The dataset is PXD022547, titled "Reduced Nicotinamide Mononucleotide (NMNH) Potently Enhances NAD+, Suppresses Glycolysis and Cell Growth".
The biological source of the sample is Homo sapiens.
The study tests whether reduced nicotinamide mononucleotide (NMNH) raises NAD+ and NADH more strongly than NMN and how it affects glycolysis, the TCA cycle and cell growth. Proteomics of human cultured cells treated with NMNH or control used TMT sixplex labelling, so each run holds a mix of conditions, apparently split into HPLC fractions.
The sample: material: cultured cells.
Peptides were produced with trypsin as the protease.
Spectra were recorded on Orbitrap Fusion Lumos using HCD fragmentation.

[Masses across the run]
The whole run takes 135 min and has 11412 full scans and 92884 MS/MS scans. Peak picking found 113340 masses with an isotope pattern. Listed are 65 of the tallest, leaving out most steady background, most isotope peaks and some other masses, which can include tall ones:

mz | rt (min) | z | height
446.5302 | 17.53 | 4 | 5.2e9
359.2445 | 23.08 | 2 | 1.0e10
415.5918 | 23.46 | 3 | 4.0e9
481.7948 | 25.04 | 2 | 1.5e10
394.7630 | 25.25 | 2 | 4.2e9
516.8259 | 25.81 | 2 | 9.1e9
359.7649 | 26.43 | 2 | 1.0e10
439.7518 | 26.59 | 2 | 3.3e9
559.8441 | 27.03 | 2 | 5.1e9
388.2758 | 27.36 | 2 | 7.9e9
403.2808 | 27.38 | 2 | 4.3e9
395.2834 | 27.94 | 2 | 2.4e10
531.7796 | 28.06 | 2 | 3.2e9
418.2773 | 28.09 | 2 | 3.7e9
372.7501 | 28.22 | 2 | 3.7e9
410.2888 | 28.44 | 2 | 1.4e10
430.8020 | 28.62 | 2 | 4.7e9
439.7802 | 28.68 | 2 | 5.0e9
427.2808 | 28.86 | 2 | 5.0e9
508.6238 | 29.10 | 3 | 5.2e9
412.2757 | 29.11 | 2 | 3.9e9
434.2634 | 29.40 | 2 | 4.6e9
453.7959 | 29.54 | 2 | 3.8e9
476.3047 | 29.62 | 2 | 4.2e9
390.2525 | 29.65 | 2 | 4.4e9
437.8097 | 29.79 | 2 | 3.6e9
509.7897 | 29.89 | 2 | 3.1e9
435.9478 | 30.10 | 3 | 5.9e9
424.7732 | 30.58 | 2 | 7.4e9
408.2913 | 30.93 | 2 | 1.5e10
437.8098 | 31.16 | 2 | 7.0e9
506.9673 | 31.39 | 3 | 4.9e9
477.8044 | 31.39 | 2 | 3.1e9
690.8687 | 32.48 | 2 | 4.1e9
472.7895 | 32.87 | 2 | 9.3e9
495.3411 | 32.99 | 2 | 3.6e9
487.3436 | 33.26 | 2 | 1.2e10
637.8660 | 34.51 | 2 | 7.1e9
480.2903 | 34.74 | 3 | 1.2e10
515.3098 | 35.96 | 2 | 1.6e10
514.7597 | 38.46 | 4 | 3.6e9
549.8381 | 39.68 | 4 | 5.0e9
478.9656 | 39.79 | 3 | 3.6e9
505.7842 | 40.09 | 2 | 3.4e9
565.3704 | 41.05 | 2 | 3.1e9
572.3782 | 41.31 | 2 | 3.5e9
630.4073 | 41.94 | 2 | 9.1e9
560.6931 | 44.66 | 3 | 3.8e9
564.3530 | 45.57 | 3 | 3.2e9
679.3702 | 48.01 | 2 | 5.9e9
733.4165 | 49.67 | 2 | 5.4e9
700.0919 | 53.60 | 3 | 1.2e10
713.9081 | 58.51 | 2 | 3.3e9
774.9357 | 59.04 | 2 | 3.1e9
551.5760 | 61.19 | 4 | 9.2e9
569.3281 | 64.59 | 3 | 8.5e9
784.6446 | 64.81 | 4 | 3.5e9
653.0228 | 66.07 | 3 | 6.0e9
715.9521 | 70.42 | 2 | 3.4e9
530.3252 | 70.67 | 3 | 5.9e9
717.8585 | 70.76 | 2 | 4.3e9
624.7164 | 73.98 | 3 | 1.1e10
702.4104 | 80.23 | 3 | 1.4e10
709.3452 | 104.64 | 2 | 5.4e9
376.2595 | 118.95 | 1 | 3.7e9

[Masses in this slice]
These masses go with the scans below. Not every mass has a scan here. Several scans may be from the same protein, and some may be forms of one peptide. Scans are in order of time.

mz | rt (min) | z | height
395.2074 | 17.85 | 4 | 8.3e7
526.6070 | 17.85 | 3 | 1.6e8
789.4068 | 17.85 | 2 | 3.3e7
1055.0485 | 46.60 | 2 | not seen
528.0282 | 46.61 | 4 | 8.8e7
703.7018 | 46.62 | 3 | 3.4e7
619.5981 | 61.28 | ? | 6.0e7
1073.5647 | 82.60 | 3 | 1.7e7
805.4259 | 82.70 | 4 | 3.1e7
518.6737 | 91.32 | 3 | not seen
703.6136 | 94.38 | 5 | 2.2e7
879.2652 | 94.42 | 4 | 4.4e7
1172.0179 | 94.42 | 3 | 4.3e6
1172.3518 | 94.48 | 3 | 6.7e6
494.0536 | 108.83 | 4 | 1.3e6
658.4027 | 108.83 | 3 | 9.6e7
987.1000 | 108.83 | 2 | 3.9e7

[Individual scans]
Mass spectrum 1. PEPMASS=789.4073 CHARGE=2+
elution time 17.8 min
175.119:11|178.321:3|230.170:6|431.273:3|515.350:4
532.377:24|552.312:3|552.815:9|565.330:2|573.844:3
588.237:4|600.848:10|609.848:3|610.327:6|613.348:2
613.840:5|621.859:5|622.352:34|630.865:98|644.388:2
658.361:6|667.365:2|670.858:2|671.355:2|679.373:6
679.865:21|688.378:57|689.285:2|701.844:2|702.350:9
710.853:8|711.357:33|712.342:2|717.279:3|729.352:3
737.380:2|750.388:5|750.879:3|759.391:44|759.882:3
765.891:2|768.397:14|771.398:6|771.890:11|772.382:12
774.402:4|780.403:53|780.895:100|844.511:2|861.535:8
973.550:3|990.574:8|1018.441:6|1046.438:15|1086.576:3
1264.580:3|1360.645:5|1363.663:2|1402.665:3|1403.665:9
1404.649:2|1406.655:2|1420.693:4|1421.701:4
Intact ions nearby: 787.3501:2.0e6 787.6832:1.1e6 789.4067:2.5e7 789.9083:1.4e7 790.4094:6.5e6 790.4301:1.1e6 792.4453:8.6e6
Putative IDs:
* SDDNRESLEK[+229.1629]R, high, 99%
From: UMP-CMP kinase (CMPK1, P30085)
Interpreted peaks:
175.119:11 = y1|178.321:3 = ?|230.170:6 = whole tag|431.273:3 = y5++|515.350:4 = y2-NH3
532.377:24 = y2|552.312:3 = ?|552.815:9 = ?|565.330:2 = y7-NH3++|573.844:3 = y7++
588.237:4 = b5|600.848:10 = ?|609.848:3 = ?|610.327:6 = ?|613.348:2 = ?
613.840:5 = ?|621.859:5 = y8-H2O++|622.352:34 = y8-NH3++|630.865:98 = y8++|644.388:2 = y3-NH3
658.361:6 = ?|667.365:2 = ?|670.858:2 = ?|671.355:2 = ?|679.373:6 = y9-H2O++
679.865:21 = y9-NH3++|688.378:57 = y9++|689.285:2 = a6|701.844:2 = ?|702.350:9 = b10++
710.853:8 = ?|711.357:33 = ?|712.342:2 = ?|717.279:3 = b6|729.352:3 = ?
737.380:2 = y10-NH3++|750.388:5 = ?|750.879:3 = ?|759.391:44 = ?|759.882:3 = ?
765.891:2 = ?|768.397:14 = ?|771.398:6 = ?|771.890:11 = ?|772.382:12 = ?
774.402:4 = ?|780.403:53 = precursor-H2O++|780.895:100 = precursor-NH3++|844.511:2 = y5-NH3|861.535:8 = y5
973.550:3 = y6-NH3|990.574:8 = y6|1018.441:6 = a9|1046.438:15 = b9|1086.576:3 = ?
1264.580:3 = ?|1360.645:5 = ?|1363.663:2 = ?|1402.665:3 = ?|1403.665:9 = ?
1404.649:2 = ?|1406.655:2 = ?|1420.693:4 = ?|1421.701:4 = ?

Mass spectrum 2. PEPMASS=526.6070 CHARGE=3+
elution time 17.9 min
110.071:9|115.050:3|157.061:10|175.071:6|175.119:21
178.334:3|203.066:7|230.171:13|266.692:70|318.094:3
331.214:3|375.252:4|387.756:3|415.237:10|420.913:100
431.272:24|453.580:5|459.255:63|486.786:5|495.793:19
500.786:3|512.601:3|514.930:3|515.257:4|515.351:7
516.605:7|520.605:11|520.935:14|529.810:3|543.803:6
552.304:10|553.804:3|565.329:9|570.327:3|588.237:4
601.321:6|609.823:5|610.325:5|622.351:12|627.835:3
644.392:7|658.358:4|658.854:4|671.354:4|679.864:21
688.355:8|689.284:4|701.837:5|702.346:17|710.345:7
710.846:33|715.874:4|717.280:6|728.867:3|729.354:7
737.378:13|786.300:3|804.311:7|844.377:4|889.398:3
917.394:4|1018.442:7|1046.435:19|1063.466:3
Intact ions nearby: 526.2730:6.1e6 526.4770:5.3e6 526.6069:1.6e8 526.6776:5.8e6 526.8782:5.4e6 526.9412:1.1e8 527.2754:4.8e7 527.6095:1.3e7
Same neutral mass as scan 1, in a different charge state and at about the same time. Shared peaks include scan 1's b5, b6, b9, b10++, y1 and y5++.
Putative IDs:
* SDDNRESLEK[+229.1629]R, high, 99%
From: UMP-CMP kinase (CMPK1, P30085)
Interpreted peaks:
110.071:9 = ?|115.050:3 = ?|157.061:10 = ?|175.071:6 = a2|175.119:21 = y1
178.334:3 = ?|203.066:7 = b2|230.171:13 = whole tag|266.692:70 = y2++|318.094:3 = b3
331.214:3 = y3++|375.252:4 = ?|387.756:3 = y4++|415.237:10 = ?|420.913:100 = y8+++
431.272:24 = y5++|453.580:5 = ?|459.255:63 = y9+++|486.786:5 = y6-H2O++|495.793:19 = y6++
500.786:3 = ?|512.601:3 = ?|514.930:3 = ?|515.257:4 = ?|515.351:7 = y2-NH3
516.605:7 = ?|520.605:11 = precursor-H2O+++|520.935:14 = precursor-NH3+++|529.810:3 = ?|543.803:6 = ?
552.304:10 = ?|553.804:3 = ?|565.329:9 = y7-NH3++|570.327:3 = ?|588.237:4 = b5
601.321:6 = ?|609.823:5 = ?|610.325:5 = ?|622.351:12 = y8-NH3++|627.835:3 = ?
644.392:7 = y3-NH3|658.358:4 = ?|658.854:4 = ?|671.354:4 = ?|679.864:21 = y9-NH3++
688.355:8 = ?|689.284:4 = a6|701.837:5 = ?|702.346:17 = b10++|710.345:7 = ?
710.846:33 = ?|715.874:4 = ?|717.280:6 = b6|728.867:3 = ?|729.354:7 = ?
737.378:13 = y10-NH3++|786.300:3 = b7-H2O|804.311:7 = b7|844.377:4 = ?|889.398:3 = a8
917.394:4 = b8|1018.442:7 = a9|1046.435:19 = b9|1063.466:3 = ?

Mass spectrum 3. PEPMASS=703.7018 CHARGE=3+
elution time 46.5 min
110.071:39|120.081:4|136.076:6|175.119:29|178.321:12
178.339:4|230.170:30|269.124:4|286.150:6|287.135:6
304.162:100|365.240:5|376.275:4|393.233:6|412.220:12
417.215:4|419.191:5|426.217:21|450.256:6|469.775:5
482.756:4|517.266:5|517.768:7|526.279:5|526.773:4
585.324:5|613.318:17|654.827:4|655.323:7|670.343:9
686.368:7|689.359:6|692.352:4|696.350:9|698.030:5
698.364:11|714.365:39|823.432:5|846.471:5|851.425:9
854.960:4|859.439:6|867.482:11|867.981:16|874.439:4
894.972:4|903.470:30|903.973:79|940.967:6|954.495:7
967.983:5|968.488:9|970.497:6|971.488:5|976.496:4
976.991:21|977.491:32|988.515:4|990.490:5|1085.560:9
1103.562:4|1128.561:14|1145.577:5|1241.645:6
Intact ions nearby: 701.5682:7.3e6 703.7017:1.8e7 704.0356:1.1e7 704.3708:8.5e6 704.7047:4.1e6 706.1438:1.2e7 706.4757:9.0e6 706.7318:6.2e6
Putative IDs:
* [+229.1629]-YGYTHLSAGELLRDER, high, 99%
From: UMP-CMP kinase (CMPK1, P30085)
Interpreted peaks:
110.071:39 = immonium H|120.081:4 = ?|136.076:6 = immonium Y|175.119:29 = y1|178.321:12 = ?
178.339:4 = ?|230.170:30 = whole tag|269.124:4 = ?|286.150:6 = y2-H2O|287.135:6 = y2-NH3
304.162:100 = y2|365.240:5 = a1|376.275:4 = ?|393.233:6 = b1|412.220:12 = ?
417.215:4 = b5-H2O++|419.191:5 = y3|426.217:21 = b5++|450.256:6 = b2|469.775:5 = ?
482.756:4 = b6++|517.266:5 = b7-H2O++|517.768:7 = ?|526.279:5 = b7++|526.773:4 = ?
585.324:5 = a3|613.318:17 = b3|654.827:4 = b10++|655.323:7 = ?|670.343:9 = ?
686.368:7 = a4|689.359:6 = y12-H2O++|692.352:4 = ?|696.350:9 = b4-H2O|698.030:5 = precursor-NH3+++
698.364:11 = y12++|714.365:39 = b4|823.432:5 = a5|846.471:5 = ?|851.425:9 = b5
854.960:4 = ?|859.439:6 = ?|867.482:11 = ?|867.981:16 = ?|874.439:4 = ?
894.972:4 = b14-NH3++|903.470:30 = b14++|903.973:79 = ?|940.967:6 = ?|954.495:7 = ?
967.983:5 = b15++|968.488:9 = b15++ isotope|970.497:6 = y8-NH3|971.488:5 = ?|976.496:4 = ?
976.991:21 = ?|977.491:32 = ?|988.515:4 = ?|990.490:5 = ?|1085.560:9 = ?
1103.562:4 = ?|1128.561:14 = y10-NH3|1145.577:5 = y10|1241.645:6 = y11-NH3

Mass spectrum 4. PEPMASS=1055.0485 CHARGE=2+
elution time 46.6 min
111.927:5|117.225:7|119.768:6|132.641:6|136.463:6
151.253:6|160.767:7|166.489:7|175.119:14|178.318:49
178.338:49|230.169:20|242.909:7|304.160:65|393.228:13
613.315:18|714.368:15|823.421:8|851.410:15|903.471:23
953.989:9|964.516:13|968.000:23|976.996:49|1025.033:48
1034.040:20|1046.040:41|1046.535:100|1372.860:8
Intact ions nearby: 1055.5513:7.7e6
The same neutral mass as scan 3, in a different charge state and at about the same time. The peaks in common include scan 3's b1, b3, b4, b5, b14++, b15++, y1 and y2.
Putative IDs:
* [+229.1629]-YGYTHLSAGELLRDER, fairly high, 90%
From: UMP-CMP kinase (CMPK1, P30085)
Interpreted peaks:
111.927:5 = ?|117.225:7 = ?|119.768:6 = ?|132.641:6 = ?|136.463:6 = ?
151.253:6 = ?|160.767:7 = ?|166.489:7 = ?|175.119:14 = y1|178.318:49 = ?
178.338:49 = ?|230.169:20 = whole tag|242.909:7 = ?|304.160:65 = y2|393.228:13 = b1
613.315:18 = b3|714.368:15 = b4|823.421:8 = ?|851.410:15 = b5|903.471:23 = b14++
953.989:9 = ?|964.516:13 = b6|968.000:23 = b15++|976.996:49 = ?|1025.033:48 = ?
1034.040:20 = ?|1046.040:41 = precursor-H2O++|1046.535:100 = precursor-NH3++|1372.860:8 = ?

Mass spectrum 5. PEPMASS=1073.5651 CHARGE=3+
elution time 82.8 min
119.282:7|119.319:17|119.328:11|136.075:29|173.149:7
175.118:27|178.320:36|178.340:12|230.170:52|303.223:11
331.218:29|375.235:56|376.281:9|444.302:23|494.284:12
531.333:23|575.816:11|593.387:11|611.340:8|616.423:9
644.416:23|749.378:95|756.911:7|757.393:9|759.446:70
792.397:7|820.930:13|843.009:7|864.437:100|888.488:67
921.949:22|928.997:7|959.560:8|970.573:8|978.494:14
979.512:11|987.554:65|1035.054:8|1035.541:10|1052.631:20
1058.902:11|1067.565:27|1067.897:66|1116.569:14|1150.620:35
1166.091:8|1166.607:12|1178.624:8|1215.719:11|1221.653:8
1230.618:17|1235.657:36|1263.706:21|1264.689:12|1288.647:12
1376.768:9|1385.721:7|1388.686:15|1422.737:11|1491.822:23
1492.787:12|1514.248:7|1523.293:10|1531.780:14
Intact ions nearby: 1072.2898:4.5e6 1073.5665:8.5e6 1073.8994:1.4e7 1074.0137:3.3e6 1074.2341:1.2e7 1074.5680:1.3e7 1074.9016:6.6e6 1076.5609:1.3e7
Putative IDs:
* [+229.1629]-TLSLDEVYLIDSGAQYK[+229.1629]DGTTDVTR, high, 99%
From: Xaa-Pro aminopeptidase 1 (XPNPEP1, Q9NQW7)
Interpreted peaks:
119.282:7 = ?|119.319:17 = ?|119.328:11 = ?|136.075:29 = immonium Y|173.149:7 = ?
175.118:27 = y1|178.320:36 = ?|178.340:12 = ?|230.170:52 = whole tag|303.223:11 = a1
331.218:29 = b1|375.235:56 = y3|376.281:9 = ?|444.302:23 = b2|494.284:12 = ?
531.333:23 = b3|575.816:11 = ?|593.387:11 = ?|611.340:8 = y9++|616.423:9 = a4
644.416:23 = b4|749.378:95 = y7|756.911:7 = ?|757.393:9 = ?|759.446:70 = b5
792.397:7 = ?|820.930:13 = y13++|843.009:7 = ?|864.437:100 = y14++|888.488:67 = b6
921.949:22 = y15++|928.997:7 = ?|959.560:8 = a7|970.573:8 = ?|978.494:14 = y16++
979.512:11 = ?|987.554:65 = b7|1035.054:8 = y17++|1035.541:10 = ?|1052.631:20 = ?
1058.902:11 = ?|1067.565:27 = precursor-H2O+++|1067.897:66 = precursor-NH3+++|1116.569:14 = y18++|1150.620:35 = b8
1166.091:8 = y19++|1166.607:12 = ?|1178.624:8 = ?|1215.719:11 = ?|1221.653:8 = y9
1230.618:17 = y20++|1235.657:36 = b18++|1263.706:21 = b9|1264.689:12 = ?|1288.647:12 = ?
1376.768:9 = b10|1385.721:7 = ?|1388.686:15 = ?|1422.737:11 = b22++|1491.822:23 = b11
1492.787:12 = ?|1514.248:7 = ?|1523.293:10 = ?|1531.780:14 = ?

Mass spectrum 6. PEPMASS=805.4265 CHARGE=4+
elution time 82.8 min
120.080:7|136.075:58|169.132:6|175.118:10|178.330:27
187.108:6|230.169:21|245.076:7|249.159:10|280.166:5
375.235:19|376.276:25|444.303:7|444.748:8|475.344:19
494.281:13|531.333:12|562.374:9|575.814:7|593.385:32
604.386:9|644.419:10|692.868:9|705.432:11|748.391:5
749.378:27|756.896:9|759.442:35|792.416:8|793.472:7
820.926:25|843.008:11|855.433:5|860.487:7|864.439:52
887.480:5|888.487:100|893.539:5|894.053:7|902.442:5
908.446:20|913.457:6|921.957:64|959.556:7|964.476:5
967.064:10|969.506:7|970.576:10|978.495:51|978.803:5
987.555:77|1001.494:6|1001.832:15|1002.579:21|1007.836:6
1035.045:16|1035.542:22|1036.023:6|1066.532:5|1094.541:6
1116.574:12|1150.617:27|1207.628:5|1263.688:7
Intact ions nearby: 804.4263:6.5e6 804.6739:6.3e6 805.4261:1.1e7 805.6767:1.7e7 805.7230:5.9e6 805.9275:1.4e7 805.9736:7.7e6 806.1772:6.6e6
The same neutral mass as scan 5, at another charge and at about the same time. The peaks in common include scan 5's y3, y7, y13++, y14++, y15++, y16++, y17++ and y18++.
Putative IDs:
* [+229.1629]-TLSLDEVYLIDSGAQYK[+229.1629]DGTTDVTR, high, 99%
From: Xaa-Pro aminopeptidase 1 (XPNPEP1, Q9NQW7)
Interpreted peaks:
120.080:7 = ?|136.075:58 = immonium Y|169.132:6 = ?|175.118:10 = y1|178.330:27 = ?
187.108:6 = ?|230.169:21 = whole tag|245.076:7 = internal DE|249.159:10 = ?|280.166:5 = ?
375.235:19 = y3|376.276:25 = ?|444.303:7 = b2|444.748:8 = ?|475.344:19 = ?
494.281:13 = ?|531.333:12 = b3|562.374:9 = ?|575.814:7 = ?|593.385:32 = ?
604.386:9 = ?|644.419:10 = b4|692.868:9 = y10++|705.432:11 = ?|748.391:5 = y11-NH3++
749.378:27 = y7|756.896:9 = y11++|759.442:35 = b5|792.416:8 = y12++|793.472:7 = ?
820.926:25 = y13++|843.008:11 = ?|855.433:5 = y14-H2O++|860.487:7 = a6|864.439:52 = y14++
887.480:5 = ?|888.487:100 = b6|893.539:5 = ?|894.053:7 = ?|902.442:5 = ?
908.446:20 = ?|913.457:6 = ?|921.957:64 = y15++|959.556:7 = a7|964.476:5 = ?
967.064:10 = ?|969.506:7 = ?|970.576:10 = ?|978.495:51 = y16++|978.803:5 = ?
987.555:77 = b7|1001.494:6 = ?|1001.832:15 = ?|1002.579:21 = ?|1007.836:6 = ?
1035.045:16 = y17++|1035.542:22 = y17++ isotope|1036.023:6 = ?|1066.532:5 = ?|1094.541:6 = ?
1116.574:12 = y18++|1150.617:27 = b8|1207.628:5 = ?|1263.688:7 = b9

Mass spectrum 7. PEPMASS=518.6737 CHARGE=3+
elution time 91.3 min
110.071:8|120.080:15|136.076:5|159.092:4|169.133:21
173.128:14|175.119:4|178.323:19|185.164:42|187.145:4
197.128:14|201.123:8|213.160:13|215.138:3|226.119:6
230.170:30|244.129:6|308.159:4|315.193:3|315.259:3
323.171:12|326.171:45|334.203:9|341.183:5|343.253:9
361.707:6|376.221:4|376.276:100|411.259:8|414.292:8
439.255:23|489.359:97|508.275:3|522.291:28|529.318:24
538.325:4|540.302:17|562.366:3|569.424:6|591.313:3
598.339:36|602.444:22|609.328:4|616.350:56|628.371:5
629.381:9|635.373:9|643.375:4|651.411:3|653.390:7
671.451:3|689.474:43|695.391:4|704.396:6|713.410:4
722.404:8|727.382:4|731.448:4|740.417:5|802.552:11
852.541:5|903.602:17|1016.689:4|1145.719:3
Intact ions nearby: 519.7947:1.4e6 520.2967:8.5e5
Putative IDs:
* IVPVEITISLLK[+229.1629], high, 99%
From: UMP-CMP kinase (CMPK1, P30085)
Interpreted peaks:
110.071:8 = ?|120.080:15 = ?|136.076:5 = ?|159.092:4 = ?|169.133:21 = ?
173.128:14 = ?|175.119:4 = ?|178.323:19 = ?|185.164:42 = a2|187.145:4 = ?
197.128:14 = ?|201.123:8 = ?|213.160:13 = b2|215.138:3 = ?|226.119:6 = ?
230.170:30 = whole tag|244.129:6 = ?|308.159:4 = internal PVE-H2O|315.193:3 = ?|315.259:3 = ?
323.171:12 = ?|326.171:45 = internal PVE|334.203:9 = ?|341.183:5 = ?|343.253:9 = ?
361.707:6 = ?|376.221:4 = ?|376.276:100 = y1|411.259:8 = ?|414.292:8 = ?
439.255:23 = internal PVEI|489.359:97 = y2|508.275:3 = ?|522.291:28 = ?|529.318:24 = ?
538.325:4 = b5|540.302:17 = internal PVEIT|562.366:3 = ?|569.424:6 = ?|591.313:3 = ?
598.339:36 = ?|602.444:22 = y3|609.328:4 = ?|616.350:56 = ?|628.371:5 = ?
629.381:9 = ?|635.373:9 = ?|643.375:4 = ?|651.411:3 = b6|653.390:7 = internal PVEITI
671.451:3 = ?|689.474:43 = y4|695.391:4 = ?|704.396:6 = ?|713.410:4 = ?
722.404:8 = ?|727.382:4 = ?|731.448:4 = ?|740.417:5 = ?|802.552:11 = y5
852.541:5 = ?|903.602:17 = y6|1016.689:4 = y7|1145.719:3 = y8

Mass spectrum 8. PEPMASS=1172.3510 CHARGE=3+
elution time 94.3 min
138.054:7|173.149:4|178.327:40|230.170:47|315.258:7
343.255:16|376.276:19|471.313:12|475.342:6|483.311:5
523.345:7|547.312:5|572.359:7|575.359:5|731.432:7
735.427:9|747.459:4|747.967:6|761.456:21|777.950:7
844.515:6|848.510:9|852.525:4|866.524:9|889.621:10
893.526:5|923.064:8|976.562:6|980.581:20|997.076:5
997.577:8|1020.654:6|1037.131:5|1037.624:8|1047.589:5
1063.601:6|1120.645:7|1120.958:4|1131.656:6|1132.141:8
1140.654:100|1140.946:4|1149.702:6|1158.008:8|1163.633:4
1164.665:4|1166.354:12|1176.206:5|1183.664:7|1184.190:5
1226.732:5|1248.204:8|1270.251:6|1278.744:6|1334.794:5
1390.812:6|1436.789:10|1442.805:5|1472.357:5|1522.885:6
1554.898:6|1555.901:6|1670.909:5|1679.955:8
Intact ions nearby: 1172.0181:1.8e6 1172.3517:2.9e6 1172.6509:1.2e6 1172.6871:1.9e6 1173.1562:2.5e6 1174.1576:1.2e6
Putative IDs:
* [+229.1629]-IQTYLQSTK[+229.1629]PIIDLYEEMGK[+229.1629]VK[+229.1629] via the M+1 peak, high, 99%
From: UMP-CMP kinase (CMPK1, P30085)
Interpreted peaks:
138.054:7 = ?|173.149:4 = ?|178.327:40 = ?|230.170:47 = whole tag|315.258:7 = a1
343.255:16 = b1|376.276:19 = y1|471.313:12 = b2|475.342:6 = y2|483.311:5 = ?
523.345:7 = ?|547.312:5 = ?|572.359:7 = b3|575.359:5 = y6++|731.432:7 = ?
735.427:9 = b4|747.459:4 = ?|747.967:6 = ?|761.456:21 = b9++|777.950:7 = y9++
844.515:6 = ?|848.510:9 = b5|852.525:4 = ?|866.524:9 = b11++|889.621:10 = y4
893.526:5 = ?|923.064:8 = b12++|976.562:6 = b6|980.581:20 = b13++|997.076:5 = y13++
997.577:8 = y13++ isotope|1020.654:6 = y5|1037.131:5 = b14++|1037.624:8 = b14++ isotope|1047.589:5 = ?
1063.601:6 = b7|1120.645:7 = ?|1120.958:4 = ?|1131.656:6 = ?|1132.141:8 = ?
1140.654:100 = ?|1140.946:4 = ?|1149.702:6 = y6|1158.008:8 = ?|1163.633:4 = ?
1164.665:4 = b8|1166.354:12 = precursor-NH3+++|1176.206:5 = ?|1183.664:7 = ?|1184.190:5 = ?
1226.732:5 = ?|1248.204:8 = ?|1270.251:6 = ?|1278.744:6 = y7|1334.794:5 = ?
1390.812:6 = ?|1436.789:10 = ?|1442.805:5 = ?|1472.357:5 = ?|1522.885:6 = ?
1554.898:6 = y9|1555.901:6 = y9 isotope|1670.909:5 = ?|1679.955:8 = ?

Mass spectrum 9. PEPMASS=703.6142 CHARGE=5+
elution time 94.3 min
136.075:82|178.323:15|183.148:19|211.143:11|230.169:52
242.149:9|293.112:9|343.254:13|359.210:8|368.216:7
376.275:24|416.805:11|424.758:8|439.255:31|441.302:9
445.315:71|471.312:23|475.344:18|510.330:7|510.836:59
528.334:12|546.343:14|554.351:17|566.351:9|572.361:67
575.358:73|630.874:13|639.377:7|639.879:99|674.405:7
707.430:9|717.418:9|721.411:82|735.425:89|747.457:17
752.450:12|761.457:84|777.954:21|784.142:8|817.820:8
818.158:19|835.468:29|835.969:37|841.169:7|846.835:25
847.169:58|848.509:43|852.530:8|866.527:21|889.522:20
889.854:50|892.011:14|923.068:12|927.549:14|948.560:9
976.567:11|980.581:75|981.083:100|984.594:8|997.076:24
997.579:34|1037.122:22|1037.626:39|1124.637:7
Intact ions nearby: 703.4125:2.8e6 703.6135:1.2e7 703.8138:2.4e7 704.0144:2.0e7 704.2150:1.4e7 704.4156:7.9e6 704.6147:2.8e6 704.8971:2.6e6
Putative IDs:
* [+229.1629]-IQTYLQSTK[+229.1629]PIIDLYEEMGK[+229.1629]VK[+229.1629], high, 99%
From: UMP-CMP kinase (CMPK1, P30085)
Interpreted peaks:
136.075:82 = immonium Y|178.323:15 = ?|183.148:19 = internal PI-CO|211.143:11 = internal PI|230.169:52 = whole tag
242.149:9 = internal LQ|293.112:9 = internal YE|343.254:13 = b1|359.210:8 = ?|368.216:7 = ?
376.275:24 = y1|416.805:11 = y3++|424.758:8 = ?|439.255:31 = internal PIID|441.302:9 = ?
445.315:71 = y4++|471.312:23 = b2|475.344:18 = y2|510.330:7 = ?|510.836:59 = y5++
528.334:12 = internal STK[+229.1629]-H2O|546.343:14 = internal STK[+229.1629]|554.351:17 = b3-H2O|566.351:9 = y6-H2O++|572.361:67 = b3
575.358:73 = y6++|630.874:13 = y7-H2O++|639.377:7 = ?|639.879:99 = y7++|674.405:7 = internal QSTK[+229.1629]
707.430:9 = a4|717.418:9 = b4-H2O|721.411:82 = y8++|735.425:89 = b4|747.457:17 = ?
752.450:12 = b9-H2O++|761.457:84 = b9++|777.954:21 = y9++|784.142:8 = y14+++|817.820:8 = y15+++
818.158:19 = y15+++ isotope|835.468:29 = y10++|835.969:37 = y10++ isotope|841.169:7 = ?|846.835:25 = y16+++
847.169:58 = y16+++ isotope|848.509:43 = b5|852.530:8 = ?|866.527:21 = b11++|889.522:20 = y17+++
889.854:50 = y17+++ isotope|892.011:14 = y11++|923.068:12 = b12++|927.549:14 = ?|948.560:9 = ?
976.567:11 = b6|980.581:75 = b13++|981.083:100 = b13++ isotope|984.594:8 = ?|997.076:24 = y13++
997.579:34 = y13++ isotope|1037.122:22 = b14++|1037.626:39 = b14++ isotope|1124.637:7 = ?

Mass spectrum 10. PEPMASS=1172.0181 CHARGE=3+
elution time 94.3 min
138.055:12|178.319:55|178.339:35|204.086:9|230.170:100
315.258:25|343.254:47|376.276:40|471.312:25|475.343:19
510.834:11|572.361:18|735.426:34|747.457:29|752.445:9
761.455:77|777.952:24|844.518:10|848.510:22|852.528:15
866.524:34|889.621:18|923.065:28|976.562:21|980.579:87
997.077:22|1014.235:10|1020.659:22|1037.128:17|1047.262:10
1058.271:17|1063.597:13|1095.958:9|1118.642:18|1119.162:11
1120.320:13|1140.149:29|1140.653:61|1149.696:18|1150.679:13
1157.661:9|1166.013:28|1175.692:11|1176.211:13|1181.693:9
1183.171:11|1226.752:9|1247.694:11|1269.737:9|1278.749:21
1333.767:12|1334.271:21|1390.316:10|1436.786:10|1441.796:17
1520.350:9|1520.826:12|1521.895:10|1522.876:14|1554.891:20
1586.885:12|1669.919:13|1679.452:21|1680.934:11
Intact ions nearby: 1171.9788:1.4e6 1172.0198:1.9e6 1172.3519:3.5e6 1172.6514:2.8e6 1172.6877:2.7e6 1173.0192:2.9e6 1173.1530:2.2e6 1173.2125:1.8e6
The same neutral mass as scan 9, in a different charge state and at about the same time. Shared peaks include scan 9's b12++, b13++, b14++, y1, y2, y5++, y9++ and y13++.
Putative IDs:
* [+229.1629]-IQTYLQSTK[+229.1629]PIIDLYEEMGK[+229.1629]VK[+229.1629], high, 99%
From: UMP-CMP kinase (CMPK1, P30085)
Interpreted peaks:
138.055:12 = ?|178.319:55 = ?|178.339:35 = ?|204.086:9 = ?|230.170:100 = whole tag
315.258:25 = a1|343.254:47 = b1|376.276:40 = y1|471.312:25 = b2|475.343:19 = y2
510.834:11 = y5++|572.361:18 = b3|735.426:34 = b4|747.457:29 = ?|752.445:9 = b9-H2O++
761.455:77 = b9++|777.952:24 = y9++|844.518:10 = ?|848.510:22 = b5|852.528:15 = ?
866.524:34 = b11++|889.621:18 = y4|923.065:28 = b12++|976.562:21 = b6|980.579:87 = b13++
997.077:22 = y13++|1014.235:10 = ?|1020.659:22 = y5|1037.128:17 = b14++|1047.262:10 = ?
1058.271:17 = ?|1063.597:13 = b7|1095.958:9 = ?|1118.642:18 = b15++|1119.162:11 = ?
1120.320:13 = ?|1140.149:29 = ?|1140.653:61 = ?|1149.696:18 = y6|1150.679:13 = ?
1157.661:9 = ?|1166.013:28 = precursor-H2O+++|1175.692:11 = y14++|1176.211:13 = ?|1181.693:9 = ?
1183.171:11 = b16++|1226.752:9 = ?|1247.694:11 = b17++|1269.737:9 = y16++|1278.749:21 = y7
1333.767:12 = y17++|1334.271:21 = y17++ isotope|1390.316:10 = y18++|1436.786:10 = ?|1441.796:17 = y8
1520.350:9 = b20++|1520.826:12 = ?|1521.895:10 = b9|1522.876:14 = ?|1554.891:20 = y9
1586.885:12 = ?|1669.919:13 = y10|1679.452:21 = ?|1680.934:11 = ?

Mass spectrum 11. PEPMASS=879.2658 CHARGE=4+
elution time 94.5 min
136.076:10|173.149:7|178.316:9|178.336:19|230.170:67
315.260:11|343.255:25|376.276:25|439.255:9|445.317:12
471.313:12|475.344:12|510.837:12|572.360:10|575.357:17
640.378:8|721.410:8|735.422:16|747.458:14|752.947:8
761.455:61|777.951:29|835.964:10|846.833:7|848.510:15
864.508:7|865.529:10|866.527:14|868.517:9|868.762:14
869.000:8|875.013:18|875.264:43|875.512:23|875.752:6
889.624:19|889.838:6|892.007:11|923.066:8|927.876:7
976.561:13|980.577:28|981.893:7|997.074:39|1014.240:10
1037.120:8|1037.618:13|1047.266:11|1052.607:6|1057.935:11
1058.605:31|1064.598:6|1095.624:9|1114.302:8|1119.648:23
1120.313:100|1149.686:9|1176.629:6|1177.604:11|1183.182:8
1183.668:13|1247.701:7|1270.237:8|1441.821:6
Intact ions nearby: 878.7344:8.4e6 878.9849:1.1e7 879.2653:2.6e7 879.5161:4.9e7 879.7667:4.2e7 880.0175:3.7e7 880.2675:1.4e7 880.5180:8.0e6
The same neutral mass as scan 9, in a different charge state and at about the same time. Recurring here: scan 9's y4++, y5++, y6++, y8++, y9++, y11++, y13++ and y16+++.
Putative IDs:
* [+229.1629]-IQTYLQSTK[+229.1629]PIIDLYEEMGK[+229.1629]VK[+229.1629], high, 99%
From: UMP-CMP kinase (CMPK1, P30085)
Interpreted peaks:
136.076:10 = immonium Y|173.149:7 = ?|178.316:9 = ?|178.336:19 = ?|230.170:67 = whole tag
315.260:11 = a1|343.255:25 = b1|376.276:25 = y1|439.255:9 = internal PIID|445.317:12 = y4++
471.313:12 = b2|475.344:12 = y2|510.837:12 = y5++|572.360:10 = b3|575.357:17 = y6++
640.378:8 = ?|721.410:8 = y8++|735.422:16 = b4|747.458:14 = ?|752.947:8 = b9-NH3++
761.455:61 = b9++|777.951:29 = y9++|835.964:10 = ?|846.833:7 = y16+++|848.510:15 = b5
864.508:7 = ?|865.529:10 = ?|866.527:14 = b11++|868.517:9 = ?|868.762:14 = ?
869.000:8 = ?|875.013:18 = precursor-NH3++++|875.264:43 = precursor-NH3++++ isotope|875.512:23 = precursor-NH3++++ 2nd isotope|875.752:6 = ?
889.624:19 = y4|889.838:6 = ?|892.007:11 = y11++|923.066:8 = b12++|927.876:7 = ?
976.561:13 = b6|980.577:28 = b13++|981.893:7 = ?|997.074:39 = y13++|1014.240:10 = ?
1037.120:8 = b14++|1037.618:13 = b14++ isotope|1047.266:11 = ?|1052.607:6 = ?|1057.935:11 = y21+++
1058.605:31 = ?|1064.598:6 = ?|1095.624:9 = ?|1114.302:8 = ?|1119.648:23 = ?
1120.313:100 = ?|1149.686:9 = ?|1176.629:6 = ?|1177.604:11 = ?|1183.182:8 = b16++
1183.668:13 = ?|1247.701:7 = b17++|1270.237:8 = ?|1441.821:6 = y8

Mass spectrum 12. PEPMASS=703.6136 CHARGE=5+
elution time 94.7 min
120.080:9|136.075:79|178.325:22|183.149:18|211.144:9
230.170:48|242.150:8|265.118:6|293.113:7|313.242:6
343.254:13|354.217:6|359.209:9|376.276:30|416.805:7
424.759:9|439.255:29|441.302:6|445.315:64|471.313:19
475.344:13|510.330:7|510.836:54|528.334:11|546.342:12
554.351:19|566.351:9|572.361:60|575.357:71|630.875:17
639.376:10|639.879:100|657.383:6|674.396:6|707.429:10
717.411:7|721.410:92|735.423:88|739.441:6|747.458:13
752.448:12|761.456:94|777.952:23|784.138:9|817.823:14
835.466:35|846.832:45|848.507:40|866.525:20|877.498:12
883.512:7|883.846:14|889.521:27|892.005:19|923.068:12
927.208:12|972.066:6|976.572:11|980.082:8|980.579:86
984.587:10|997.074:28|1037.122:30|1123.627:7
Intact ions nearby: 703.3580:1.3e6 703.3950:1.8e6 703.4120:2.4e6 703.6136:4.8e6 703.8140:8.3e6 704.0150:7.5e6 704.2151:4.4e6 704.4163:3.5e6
Same neutral mass as scan 10, in a different charge state and at about the same time. The peaks in common include that scan's b12++, b13++, b14++, y1, y2, y5++, y9++ and y13++.
Putative IDs:
* [+229.1629]-IQTYLQSTK[+229.1629]PIIDLYEEMGK[+229.1629]VK[+229.1629], high, 99%
From: UMP-CMP kinase (CMPK1, P30085)
Interpreted peaks:
120.080:9 = ?|136.075:79 = immonium Y|178.325:22 = ?|183.149:18 = internal PI-CO|211.144:9 = internal PI
230.170:48 = whole tag|242.150:8 = internal LQ|265.118:6 = internal TY|293.113:7 = internal YE|313.242:6 = ?
343.254:13 = b1|354.217:6 = ?|359.209:9 = ?|376.276:30 = y1|416.805:7 = y3++
424.759:9 = ?|439.255:29 = internal PIID|441.302:6 = ?|445.315:64 = y4++|471.313:19 = b2
475.344:13 = y2|510.330:7 = ?|510.836:54 = y5++|528.334:11 = internal STK[+229.1629]-H2O|546.342:12 = internal STK[+229.1629]
554.351:19 = b3-H2O|566.351:9 = y6-H2O++|572.361:60 = b3|575.357:71 = y6++|630.875:17 = y7-H2O++
639.376:10 = ?|639.879:100 = y7++|657.383:6 = ?|674.396:6 = ?|707.429:10 = a4
717.411:7 = b4-H2O|721.410:92 = y8++|735.423:88 = b4|739.441:6 = ?|747.458:13 = ?
752.448:12 = b9-H2O++|761.456:94 = b9++|777.952:23 = y9++|784.138:9 = y14+++|817.823:14 = y15+++
835.466:35 = y10++|846.832:45 = y16+++|848.507:40 = b5|866.525:20 = b11++|877.498:12 = ?
883.512:7 = ?|883.846:14 = ?|889.521:27 = y17+++|892.005:19 = y11++|923.068:12 = b12++
927.208:12 = y18+++|972.066:6 = b13-NH3++|976.572:11 = b6|980.082:8 = ?|980.579:86 = b13++
984.587:10 = ?|997.074:28 = y13++|1037.122:30 = b14++|1123.627:7 = ?

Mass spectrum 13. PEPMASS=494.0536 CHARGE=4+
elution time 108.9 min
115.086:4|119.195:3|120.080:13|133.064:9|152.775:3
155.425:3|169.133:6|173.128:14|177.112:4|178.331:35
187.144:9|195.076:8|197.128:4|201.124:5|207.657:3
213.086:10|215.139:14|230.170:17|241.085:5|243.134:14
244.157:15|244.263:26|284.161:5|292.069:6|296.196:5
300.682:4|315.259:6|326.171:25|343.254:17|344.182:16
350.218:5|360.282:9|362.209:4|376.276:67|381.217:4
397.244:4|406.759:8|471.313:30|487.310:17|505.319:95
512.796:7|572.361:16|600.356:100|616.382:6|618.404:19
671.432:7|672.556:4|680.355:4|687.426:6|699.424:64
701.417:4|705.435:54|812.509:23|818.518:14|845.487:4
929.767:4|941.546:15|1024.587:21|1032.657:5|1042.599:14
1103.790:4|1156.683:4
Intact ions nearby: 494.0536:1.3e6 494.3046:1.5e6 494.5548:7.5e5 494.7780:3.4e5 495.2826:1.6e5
Putative IDs:
* [+229.1629]-LQEVIETLLSLEK[+229.1629], high, 99%
From: 26S proteasome non-ATPase regulatory subunit 12 (PSMD12, O00232)
Interpreted peaks:
115.086:4 = ?|119.195:3 = ?|120.080:13 = ?|133.064:9 = ?|152.775:3 = ?
155.425:3 = ?|169.133:6 = ?|173.128:14 = internal LS-CO|177.112:4 = ?|178.331:35 = ?
187.144:9 = internal TL-CO|195.076:8 = ?|197.128:4 = internal TL-H2O|201.124:5 = internal LS|207.657:3 = ?
213.086:10 = ?|215.139:14 = internal TL|230.170:17 = whole tag|241.085:5 = ?|243.134:14 = internal IE
244.157:15 = y2-H2O++|244.263:26 = ?|284.161:5 = ?|292.069:6 = ?|296.196:5 = ?
300.682:4 = ?|315.259:6 = a1|326.171:25 = internal IET-H2O|343.254:17 = b1|344.182:16 = internal IET
350.218:5 = ?|360.282:9 = ?|362.209:4 = ?|376.276:67 = y1|381.217:4 = ?
397.244:4 = ?|406.759:8 = ?|471.313:30 = b2|487.310:17 = y2-H2O|505.319:95 = y2
512.796:7 = ?|572.361:16 = a3|600.356:100 = b3|616.382:6 = ?|618.404:19 = y3
671.432:7 = a4|672.556:4 = ?|680.355:4 = ?|687.426:6 = y10++|699.424:64 = b4
701.417:4 = ?|705.435:54 = y4|812.509:23 = b5|818.518:14 = y5|845.487:4 = ?
929.767:4 = ?|941.546:15 = b6|1024.587:21 = b7-H2O|1032.657:5 = y7|1042.599:14 = b7
1103.790:4 = ?|1156.683:4 = ?

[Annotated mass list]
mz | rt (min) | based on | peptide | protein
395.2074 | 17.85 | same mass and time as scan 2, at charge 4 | SDDNRESLEK[+229.1629]R | CMPK1
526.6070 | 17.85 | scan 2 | SDDNRESLEK[+229.1629]R | CMPK1
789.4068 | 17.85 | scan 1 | SDDNRESLEK[+229.1629]R | CMPK1
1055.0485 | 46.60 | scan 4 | [+229.1629]-YGYTHLSAGELLRDER | CMPK1
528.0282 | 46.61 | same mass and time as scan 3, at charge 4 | [+229.1629]-YGYTHLSAGELLRDER | CMPK1
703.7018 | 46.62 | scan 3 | [+229.1629]-YGYTHLSAGELLRDER | CMPK1
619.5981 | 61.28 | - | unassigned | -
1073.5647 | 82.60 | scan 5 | [+229.1629]-TLSLDEVYLIDSGAQYK[+229.1629]DGTTDVTR | XPNPEP1
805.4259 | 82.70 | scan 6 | [+229.1629]-TLSLDEVYLIDSGAQYK[+229.1629]DGTTDVTR | XPNPEP1
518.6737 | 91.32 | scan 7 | IVPVEITISLLK[+229.1629] | CMPK1
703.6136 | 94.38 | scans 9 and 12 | [+229.1629]-IQTYLQSTK[+229.1629]PIIDLYEEMGK[+229.1629]VK[+229.1629] | CMPK1
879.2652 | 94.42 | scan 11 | [+229.1629]-IQTYLQSTK[+229.1629]PIIDLYEEMGK[+229.1629]VK[+229.1629] | CMPK1
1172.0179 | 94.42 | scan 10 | [+229.1629]-IQTYLQSTK[+229.1629]PIIDLYEEMGK[+229.1629]VK[+229.1629] | CMPK1
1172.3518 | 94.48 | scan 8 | [+229.1629]-IQTYLQSTK[+229.1629]PIIDLYEEMGK[+229.1629]VK[+229.1629] via the M+1 peak | CMPK1
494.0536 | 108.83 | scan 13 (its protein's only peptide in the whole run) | [+229.1629]-LQEVIETLLSLEK[+229.1629] | PSMD12 (rests on one peptide)
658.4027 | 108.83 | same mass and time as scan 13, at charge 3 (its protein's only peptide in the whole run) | [+229.1629]-LQEVIETLLSLEK[+229.1629] | PSMD12 (rests on one peptide)
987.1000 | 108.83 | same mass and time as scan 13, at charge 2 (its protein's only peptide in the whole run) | [+229.1629]-LQEVIETLLSLEK[+229.1629] | PSMD12 (rests on one peptide)

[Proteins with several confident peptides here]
- Scans 1, 2, 3, 4, 7, 8, 9, 10, 11 and 12: 4 peptides of UMP-CMP kinase (CMPK1, P30085). These scans cover residues 27-42, 62-73 and 141-173 of its 196 residues.